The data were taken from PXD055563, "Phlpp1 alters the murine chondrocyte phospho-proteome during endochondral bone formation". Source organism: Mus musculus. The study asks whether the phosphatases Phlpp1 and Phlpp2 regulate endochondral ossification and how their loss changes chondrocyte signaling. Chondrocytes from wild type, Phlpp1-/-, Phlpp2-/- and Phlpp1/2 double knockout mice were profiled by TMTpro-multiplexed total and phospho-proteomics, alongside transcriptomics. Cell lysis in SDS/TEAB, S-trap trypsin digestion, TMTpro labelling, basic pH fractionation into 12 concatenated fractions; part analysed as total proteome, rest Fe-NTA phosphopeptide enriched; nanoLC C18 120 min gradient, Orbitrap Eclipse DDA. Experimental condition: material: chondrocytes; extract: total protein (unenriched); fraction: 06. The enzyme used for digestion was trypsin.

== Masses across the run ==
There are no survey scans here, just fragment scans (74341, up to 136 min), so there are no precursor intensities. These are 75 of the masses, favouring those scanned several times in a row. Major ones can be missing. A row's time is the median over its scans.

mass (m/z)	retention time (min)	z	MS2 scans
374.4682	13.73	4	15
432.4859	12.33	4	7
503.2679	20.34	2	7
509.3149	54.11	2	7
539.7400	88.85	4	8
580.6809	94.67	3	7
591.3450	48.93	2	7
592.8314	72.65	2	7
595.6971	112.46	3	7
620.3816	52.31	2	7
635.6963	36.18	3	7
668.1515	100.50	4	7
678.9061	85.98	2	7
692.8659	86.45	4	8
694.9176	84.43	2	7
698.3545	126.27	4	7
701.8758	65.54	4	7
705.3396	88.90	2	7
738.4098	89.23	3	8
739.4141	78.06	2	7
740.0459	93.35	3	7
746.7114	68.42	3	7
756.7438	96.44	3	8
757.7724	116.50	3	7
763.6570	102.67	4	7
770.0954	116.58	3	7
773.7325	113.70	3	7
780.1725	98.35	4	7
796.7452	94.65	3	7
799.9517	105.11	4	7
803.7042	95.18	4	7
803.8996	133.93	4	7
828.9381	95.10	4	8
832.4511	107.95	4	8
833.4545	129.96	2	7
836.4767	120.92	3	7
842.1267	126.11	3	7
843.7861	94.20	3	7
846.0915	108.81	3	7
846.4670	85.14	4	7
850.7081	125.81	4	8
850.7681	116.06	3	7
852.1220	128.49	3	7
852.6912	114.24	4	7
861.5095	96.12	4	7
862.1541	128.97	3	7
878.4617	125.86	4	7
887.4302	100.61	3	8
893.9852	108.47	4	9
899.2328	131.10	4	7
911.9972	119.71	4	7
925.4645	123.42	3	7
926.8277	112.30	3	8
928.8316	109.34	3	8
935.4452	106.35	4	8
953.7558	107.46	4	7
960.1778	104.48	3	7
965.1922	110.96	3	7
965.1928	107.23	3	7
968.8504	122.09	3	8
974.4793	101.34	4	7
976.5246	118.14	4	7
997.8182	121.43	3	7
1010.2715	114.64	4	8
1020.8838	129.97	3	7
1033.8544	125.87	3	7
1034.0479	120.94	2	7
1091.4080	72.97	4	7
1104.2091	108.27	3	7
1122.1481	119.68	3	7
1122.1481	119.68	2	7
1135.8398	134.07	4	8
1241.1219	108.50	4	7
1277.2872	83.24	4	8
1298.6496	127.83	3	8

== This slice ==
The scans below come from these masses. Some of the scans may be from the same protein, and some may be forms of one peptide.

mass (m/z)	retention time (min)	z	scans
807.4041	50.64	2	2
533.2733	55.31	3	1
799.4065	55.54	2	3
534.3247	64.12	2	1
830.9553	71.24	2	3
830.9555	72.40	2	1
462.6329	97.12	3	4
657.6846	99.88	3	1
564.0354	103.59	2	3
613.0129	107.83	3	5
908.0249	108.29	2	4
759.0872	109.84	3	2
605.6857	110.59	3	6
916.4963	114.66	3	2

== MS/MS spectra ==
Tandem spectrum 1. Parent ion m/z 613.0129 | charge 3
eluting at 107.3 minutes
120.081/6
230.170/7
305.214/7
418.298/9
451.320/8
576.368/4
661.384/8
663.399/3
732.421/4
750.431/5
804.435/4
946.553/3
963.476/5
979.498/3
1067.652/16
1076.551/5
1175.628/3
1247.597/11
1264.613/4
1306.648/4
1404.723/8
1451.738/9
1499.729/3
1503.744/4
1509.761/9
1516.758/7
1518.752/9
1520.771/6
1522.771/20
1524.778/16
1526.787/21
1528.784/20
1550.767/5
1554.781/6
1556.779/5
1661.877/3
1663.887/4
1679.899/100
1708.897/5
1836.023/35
Possible sequences:
1. [TMTpro]-LITLEEEMTK[TMTpro] plus a sodium ion in place of a proton (+21.982 Da), site not determined (prob. 40%)
Peak labels: 451.320 y1, 963.476 y5, 1306.648 y8, 418.298 b1, 305.214 tag ion

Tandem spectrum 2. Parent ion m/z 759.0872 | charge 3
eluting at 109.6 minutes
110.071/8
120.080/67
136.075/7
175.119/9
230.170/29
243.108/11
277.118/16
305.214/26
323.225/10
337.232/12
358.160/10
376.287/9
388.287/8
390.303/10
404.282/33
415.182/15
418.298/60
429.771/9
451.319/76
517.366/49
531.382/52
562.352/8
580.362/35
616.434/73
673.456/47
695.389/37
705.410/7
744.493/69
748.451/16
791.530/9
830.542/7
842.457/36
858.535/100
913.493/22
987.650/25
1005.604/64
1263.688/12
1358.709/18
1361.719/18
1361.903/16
Possible sequences:
1. [TMTpro]-VLVGANFEEVAFDEK[TMTpro] (prob. 99%)
Peak labels: 451.319 y1, 580.362 y2, 695.389 y3, 842.457 y4, 913.493 y5, 404.282 b1, 517.366 b2, 616.434 b3, 673.456 b4, 744.493 b5, 858.535 b6, 1005.604 b7, 1263.688 b9, 562.352 y2-H2O, 376.287 a1, 830.542 a6, 243.108 internal GAN, 277.118 internal FE, 358.160 internal EEV, 120.080 immonium F, 305.214 tag ion

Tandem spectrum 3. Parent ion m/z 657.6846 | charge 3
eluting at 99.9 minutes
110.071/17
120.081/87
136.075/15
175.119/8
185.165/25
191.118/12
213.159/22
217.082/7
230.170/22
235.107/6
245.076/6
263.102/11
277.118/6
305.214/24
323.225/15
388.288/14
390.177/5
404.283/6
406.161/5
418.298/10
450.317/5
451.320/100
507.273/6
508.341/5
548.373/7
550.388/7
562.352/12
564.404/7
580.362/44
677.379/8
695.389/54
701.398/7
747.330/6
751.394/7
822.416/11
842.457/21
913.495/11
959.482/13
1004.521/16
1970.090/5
Relative to scan 2, this peptide measures about 304.21 Da lighter. The peaks in common include scan 2's y1, y2, y3, y4 and y5. Moved by the same mass: that scan's b2 to 213.159, b7 to 701.398, b9 to 959.482.
Possible sequences:
1. VLVGANFEEVAFDEK[TMTpro] (prob. 99%)
Peak labels: 451.320 y1, 580.362 y2, 695.389 y3, 842.457 y4, 913.495 y5, 213.159 b2, 701.398 b7, 959.482 b9, 562.352 y2-H2O, 677.379 y3-H2O, 185.165 a2, 217.082 internal DE-CO, 235.107 internal FD-CO, 245.076 internal DE, 263.102 internal FD, 277.118 internal FE, 390.177 internal GANF, 406.161 internal FEE, 120.081 immonium F, 305.214 tag ion

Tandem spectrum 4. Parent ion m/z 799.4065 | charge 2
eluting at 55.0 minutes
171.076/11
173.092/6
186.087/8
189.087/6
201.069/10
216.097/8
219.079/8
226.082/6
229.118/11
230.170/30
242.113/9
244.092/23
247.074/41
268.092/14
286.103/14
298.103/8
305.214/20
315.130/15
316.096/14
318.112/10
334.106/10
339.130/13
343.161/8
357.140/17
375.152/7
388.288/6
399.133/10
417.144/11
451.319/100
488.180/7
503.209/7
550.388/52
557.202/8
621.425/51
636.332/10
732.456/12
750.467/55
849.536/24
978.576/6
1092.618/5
Possible sequences:
1. MDSTANEVEAVK[TMTpro] (prob. 99%)
Peak labels: 451.319 y1, 550.388 y2, 621.425 y3, 750.467 y4, 849.536 y5, 978.576 y6, 1092.618 y7, 247.074 b2, 334.106 b3, 732.456 y4-H2O, 316.096 b3-H2O, 417.144 b4-H2O, 488.180 b5-H2O, 219.079 a2, 171.076 internal ST-H2O, 173.092 internal TA, 186.087 internal AN, 189.087 internal ST, 216.097 internal NE-CO, 226.082 internal NE-H2O, 229.118 internal EV, 244.092 internal NE, 315.130 internal ANE, 343.161 internal NEV, 375.152 internal DSTA, 305.214 tag ion

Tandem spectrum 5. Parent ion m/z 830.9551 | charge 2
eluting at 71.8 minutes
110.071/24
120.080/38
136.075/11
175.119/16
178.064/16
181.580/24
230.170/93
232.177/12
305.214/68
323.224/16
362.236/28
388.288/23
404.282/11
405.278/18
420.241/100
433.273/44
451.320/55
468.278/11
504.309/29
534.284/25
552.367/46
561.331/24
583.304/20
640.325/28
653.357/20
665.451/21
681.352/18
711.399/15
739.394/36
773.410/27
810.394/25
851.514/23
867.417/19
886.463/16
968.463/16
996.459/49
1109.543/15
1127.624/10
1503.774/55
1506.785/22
Possible sequences:
1. [TMTpro]-N[Deamidated]NFEGEITK[TMTpro] (prob. 98%)
Peak labels: 451.320 y1, 552.367 y2, 665.451 y3, 851.514 y5, 1127.624 y7, 420.241 b1, 534.284 b2, 681.352 b3, 810.394 b4, 867.417 b5, 996.459 b6, 1109.543 b7, 653.357 a3, 968.463 a6, 120.080 immonium F, 305.214 tag ion

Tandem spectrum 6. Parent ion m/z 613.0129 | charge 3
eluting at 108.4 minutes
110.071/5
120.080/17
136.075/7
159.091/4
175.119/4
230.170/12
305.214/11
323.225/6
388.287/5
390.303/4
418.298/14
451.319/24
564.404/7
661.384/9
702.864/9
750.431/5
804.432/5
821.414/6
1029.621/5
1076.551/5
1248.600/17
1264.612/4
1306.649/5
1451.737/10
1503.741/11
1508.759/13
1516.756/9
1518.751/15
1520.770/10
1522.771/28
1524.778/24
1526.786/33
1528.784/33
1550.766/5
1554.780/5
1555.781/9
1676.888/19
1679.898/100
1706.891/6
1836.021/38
Possible sequences:
1. [TMTpro]-LITLEEEMTK[TMTpro] plus a sodium ion in place of a proton (+21.982 Da), site not determined (prob. 40%)
Peak labels: 451.319 y1, 1306.649 y8, 418.298 b1, 390.303 a1, 305.214 tag ion

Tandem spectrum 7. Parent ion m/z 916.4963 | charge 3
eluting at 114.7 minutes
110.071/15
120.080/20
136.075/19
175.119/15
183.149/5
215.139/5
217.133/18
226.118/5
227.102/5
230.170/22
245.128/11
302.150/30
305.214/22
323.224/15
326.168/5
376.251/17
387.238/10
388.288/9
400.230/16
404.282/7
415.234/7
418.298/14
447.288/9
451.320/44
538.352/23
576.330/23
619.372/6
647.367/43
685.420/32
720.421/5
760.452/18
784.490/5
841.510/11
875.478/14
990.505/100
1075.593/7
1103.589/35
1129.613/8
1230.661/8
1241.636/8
Possible sequences:
1. [TMTpro]-AAEAIDDIPFGITSNSGVFSK[TMTpro] (prob. 99%)
Peak labels: 451.320 y1, 538.352 y2, 685.420 y3, 784.490 y4, 841.510 y5, 1129.613 y8, 1230.661 y9, 376.251 b1, 447.288 b2, 576.330 b3, 647.367 b4, 760.452 b5, 875.478 b6, 990.505 b7, 1103.589 b8, 619.372 a4, 1075.593 a8, 215.139 internal IT, 217.133 internal PF-CO, 245.128 internal PF, 302.150 internal PFG, 415.234 internal IPFG, 120.080 immonium F, 305.214 tag ion

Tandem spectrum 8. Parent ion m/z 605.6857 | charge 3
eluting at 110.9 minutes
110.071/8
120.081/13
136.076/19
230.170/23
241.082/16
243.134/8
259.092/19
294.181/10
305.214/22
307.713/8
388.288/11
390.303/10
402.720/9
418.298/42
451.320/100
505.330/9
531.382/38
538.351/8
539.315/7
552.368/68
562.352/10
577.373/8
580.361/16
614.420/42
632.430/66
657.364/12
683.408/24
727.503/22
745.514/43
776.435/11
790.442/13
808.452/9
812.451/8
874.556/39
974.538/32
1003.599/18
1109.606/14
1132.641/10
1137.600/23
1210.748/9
Possible sequences:
1. [TMTpro]-LITLEEEMTK[TMTpro] (prob. 99%)
Peak labels: 451.320 y1, 552.368 y2, 683.408 y3, 812.451 y4, 418.298 b1, 531.382 b2, 632.430 b3, 745.514 b4, 874.556 b5, 1003.599 b6, 1132.641 b7, 614.420 b3-H2O, 727.503 b4-H2O, 390.303 a1, 241.082 internal EE-H2O, 243.134 internal LE, 259.092 internal EE, 305.214 tag ion

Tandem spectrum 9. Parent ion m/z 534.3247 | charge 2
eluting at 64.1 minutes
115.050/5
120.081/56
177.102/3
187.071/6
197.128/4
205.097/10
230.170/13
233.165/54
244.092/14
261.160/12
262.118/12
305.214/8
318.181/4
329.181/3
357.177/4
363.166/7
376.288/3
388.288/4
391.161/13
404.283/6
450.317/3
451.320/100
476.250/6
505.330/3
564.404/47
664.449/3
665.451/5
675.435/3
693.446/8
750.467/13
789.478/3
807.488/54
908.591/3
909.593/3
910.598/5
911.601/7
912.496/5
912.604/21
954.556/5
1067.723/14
Possible sequences:
1. IFGGEIK[TMTpro] (prob. 99%)
Peak labels: 451.320 y1, 564.404 y2, 693.446 y3, 750.467 y4, 807.488 y5, 954.556 y6, 261.160 b2, 318.181 b3, 675.435 y3-H2O, 789.478 y5-H2O, 233.165 a2, 115.050 internal GG, 177.102 internal FG-CO, 187.071 internal GE, 205.097 internal FG, 244.092 internal GGE, 262.118 internal FGG, 357.177 internal GGEI, 391.161 internal FGGE, 120.081 immonium F, 305.214 tag ion

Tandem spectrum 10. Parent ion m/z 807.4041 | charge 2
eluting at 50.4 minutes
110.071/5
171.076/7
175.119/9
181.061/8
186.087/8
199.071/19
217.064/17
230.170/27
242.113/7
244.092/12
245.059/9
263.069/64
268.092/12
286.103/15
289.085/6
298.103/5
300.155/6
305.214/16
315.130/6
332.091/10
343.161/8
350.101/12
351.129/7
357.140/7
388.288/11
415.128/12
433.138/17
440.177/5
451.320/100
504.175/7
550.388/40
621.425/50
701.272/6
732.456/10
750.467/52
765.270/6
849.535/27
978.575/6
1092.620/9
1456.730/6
Relative to scan 4, the neutral mass is about 16.00 Da heavier. The peaks in common include scan 4's y1, y2, y3, y4, y5, y6 and y7. Moved by the same mass: scan 4's b2 to 263.069, b3 to 350.101.
Possible sequences:
1. M[Oxidation]DSTANEVEAVK[TMTpro] (prob. 99%)
Peak labels: 451.320 y1, 550.388 y2, 621.425 y3, 750.467 y4, 849.535 y5, 978.575 y6, 1092.620 y7, 263.069 b2, 350.101 b3, 765.270 b7, 732.456 y4-H2O, 199.071 b2-CH4SO, 245.059 b2-H2O, 286.103 b3-CH4SO, 332.091 b3-H2O, 433.138 b4-H2O, 504.175 b5-H2O, 701.272 b7-CH4SO, 186.087 internal AN, 244.092 internal NE, 300.155 internal VEA, 315.130 internal ANE, 343.161 internal NEV, 305.214 tag ion

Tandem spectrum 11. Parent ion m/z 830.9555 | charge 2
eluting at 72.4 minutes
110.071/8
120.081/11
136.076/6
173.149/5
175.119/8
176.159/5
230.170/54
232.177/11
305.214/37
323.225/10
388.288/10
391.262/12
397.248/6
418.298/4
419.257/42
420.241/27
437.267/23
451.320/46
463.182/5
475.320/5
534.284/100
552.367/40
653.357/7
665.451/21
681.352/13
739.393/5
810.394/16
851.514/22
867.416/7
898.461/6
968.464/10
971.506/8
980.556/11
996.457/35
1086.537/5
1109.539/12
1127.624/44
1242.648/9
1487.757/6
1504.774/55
The same precursor as scan 5. A modification may sit on another residue here, which would move the fragments between the two sites. Recurring here: that scan's b5, b6, b7, y1, y2, y3, y5 and y7.
Possible sequences:
1. [TMTpro]-NN[Deamidated]FEGEITK[TMTpro] (prob. 95%)
Peak labels: 451.320 y1, 552.367 y2, 665.451 y3, 851.514 y5, 980.556 y6, 1127.624 y7, 1242.648 y8, 419.257 b1, 534.284 b2, 681.352 b3, 810.394 b4, 867.416 b5, 996.457 b6, 1109.539 b7, 391.262 a1, 653.357 a3, 968.464 a6, 463.182 internal FEGE, 120.081 immonium F, 305.214 tag ion

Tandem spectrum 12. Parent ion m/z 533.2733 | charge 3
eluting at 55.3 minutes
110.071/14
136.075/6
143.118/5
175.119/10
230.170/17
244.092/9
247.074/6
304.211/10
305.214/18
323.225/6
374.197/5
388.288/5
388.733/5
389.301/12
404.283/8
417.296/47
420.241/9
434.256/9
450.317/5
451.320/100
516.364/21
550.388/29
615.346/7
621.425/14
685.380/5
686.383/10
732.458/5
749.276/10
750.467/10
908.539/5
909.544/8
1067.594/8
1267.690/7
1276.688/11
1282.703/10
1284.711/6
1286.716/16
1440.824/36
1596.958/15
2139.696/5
Same neutral mass as scan 4, at another charge and at about the same time. Recurring here: scan 4's b2, y1, y2, y3 and y4.
Possible sequences:
1. MDSTANEVEAVK[TMTpro] (prob. 99%)
Peak labels: 451.320 y1, 550.388 y2, 621.425 y3, 750.467 y4, 247.074 b2, 749.276 b7, 732.458 y4-H2O, 305.214 tag ion

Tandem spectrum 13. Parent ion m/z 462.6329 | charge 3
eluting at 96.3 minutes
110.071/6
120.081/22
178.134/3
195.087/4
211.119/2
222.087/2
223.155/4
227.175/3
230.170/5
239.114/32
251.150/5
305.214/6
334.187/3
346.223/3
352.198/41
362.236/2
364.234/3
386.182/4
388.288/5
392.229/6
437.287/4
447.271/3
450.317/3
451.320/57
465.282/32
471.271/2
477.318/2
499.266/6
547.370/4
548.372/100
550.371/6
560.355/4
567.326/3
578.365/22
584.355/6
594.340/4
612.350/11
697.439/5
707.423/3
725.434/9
Possible sequences:
1. THILLFLPK[TMTpro] (prob. 99%)
Peak labels: 451.320 y1, 548.372 y2, 239.114 b2, 352.198 b3, 465.282 b4, 578.365 b5, 725.434 b6, 334.187 b3-H2O, 447.271 b4-H2O, 560.355 b5-H2O, 707.423 b6-H2O, 211.119 a2, 437.287 a4, 550.371 a5, 697.439 a6, 223.155 internal HI-CO, 227.175 internal IL, 251.150 internal HI, 364.234 internal HIL, 477.318 internal HILL, 110.071 immonium H, 120.081 immonium F, 305.214 tag ion

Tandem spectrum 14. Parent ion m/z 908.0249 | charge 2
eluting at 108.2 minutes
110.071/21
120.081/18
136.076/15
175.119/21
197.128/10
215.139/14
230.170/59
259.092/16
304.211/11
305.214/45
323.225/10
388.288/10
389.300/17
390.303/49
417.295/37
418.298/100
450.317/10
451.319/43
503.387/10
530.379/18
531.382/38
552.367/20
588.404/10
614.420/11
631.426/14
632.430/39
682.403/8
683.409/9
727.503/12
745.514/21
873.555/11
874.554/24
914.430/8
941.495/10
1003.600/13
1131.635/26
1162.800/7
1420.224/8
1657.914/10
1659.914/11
The same neutral mass as scan 8, in a different charge state, but 3 min earlier. Shared peaks include that scan's b2, b3, b4, b5, b6, y1, y2 and y3.
Possible sequences:
1. [TMTpro]-LITLEEEMTK[TMTpro] (prob. 99%)
Peak labels: 451.319 y1, 552.367 y2, 683.409 y3, 941.495 y5, 418.298 b1, 531.382 b2, 632.430 b3, 745.514 b4, 874.554 b5, 1003.600 b6, 614.420 b3-H2O, 727.503 b4-H2O, 390.303 a1, 503.387 a2, 197.128 internal IT-H2O, 215.139 internal IT, 259.092 internal EE, 305.214 tag ion

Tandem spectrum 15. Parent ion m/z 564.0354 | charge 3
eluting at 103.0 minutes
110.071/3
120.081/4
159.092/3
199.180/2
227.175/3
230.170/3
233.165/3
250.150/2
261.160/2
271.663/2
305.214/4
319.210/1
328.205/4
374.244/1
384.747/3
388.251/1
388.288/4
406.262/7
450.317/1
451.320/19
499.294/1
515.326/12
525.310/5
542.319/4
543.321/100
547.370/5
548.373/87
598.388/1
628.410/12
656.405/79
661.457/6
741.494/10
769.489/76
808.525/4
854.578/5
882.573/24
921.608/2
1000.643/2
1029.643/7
Relative to scan 13, the neutral mass is about 304.21 Da heavier. Shared peaks include that scan's y1 and y2. Moved by the same mass: scan 13's b2 to 543.321, b3 to 656.405, b4 to 769.489, b5 to 882.573, b6 to 1029.643.
Possible sequences:
1. [TMTpro]-THILLFLPK[TMTpro] (prob. 99%)
Peak labels: 451.320 y1, 548.373 y2, 661.457 y3, 808.525 y4, 921.608 y5, 406.262 b1, 543.321 b2, 656.405 b3, 769.489 b4, 882.573 b5, 1029.643 b6, 515.326 b6 2+, 525.310 b2-H2O, 628.410 a3, 741.494 a4, 854.578 a5, 199.180 internal IL-CO, 227.175 internal IL, 233.165 internal LF-CO, 261.160 internal LF, 374.244 internal LLF, 110.071 immonium H, 120.081 immonium F, 305.214 tag ion

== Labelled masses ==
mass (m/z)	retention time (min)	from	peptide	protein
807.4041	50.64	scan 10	M[Oxidation]DSTANEVEAVK[TMTpro]	P4hb
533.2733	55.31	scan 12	MDSTANEVEAVK[TMTpro]	P4hb
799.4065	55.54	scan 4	MDSTANEVEAVK[TMTpro]	P4hb
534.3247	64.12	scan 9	IFGGEIK[TMTpro]	P4hb
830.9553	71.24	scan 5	[TMTpro]-N[Deamidated]NFEGEITK[TMTpro]	P4hb
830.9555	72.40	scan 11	[TMTpro]-NN[Deamidated]FEGEITK[TMTpro]	P4hb
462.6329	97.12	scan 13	THILLFLPK[TMTpro]	P4hb
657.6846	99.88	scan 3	VLVGANFEEVAFDEK[TMTpro]	P4hb
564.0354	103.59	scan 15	[TMTpro]-THILLFLPK[TMTpro]	P4hb
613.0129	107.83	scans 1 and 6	[TMTpro]-LITLEEEMTK[TMTpro] plus a sodium ion in place of a proton (+21.982 Da), site not determined (only a guess)	P4hb, if the peptide is right
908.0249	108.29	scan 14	[TMTpro]-LITLEEEMTK[TMTpro]	P4hb
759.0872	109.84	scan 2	[TMTpro]-VLVGANFEEVAFDEK[TMTpro]	P4hb
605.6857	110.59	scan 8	[TMTpro]-LITLEEEMTK[TMTpro]	P4hb
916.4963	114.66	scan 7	[TMTpro]-AAEAIDDIPFGITSNSGVFSK[TMTpro]	P4hb

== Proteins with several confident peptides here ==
- Scans 2, 3, 4, 5, 7, 8, 9, 10, 11, 12, 13, 14 and 15: 7 peptides of Protein disulfide-isomerase (P4hb, P09103). These scans cover residues 177-197, 216-224, 250-265, 319-328, 373-387 and 427-438 of its 509 residues. Scans 1 and 6 may belong here too.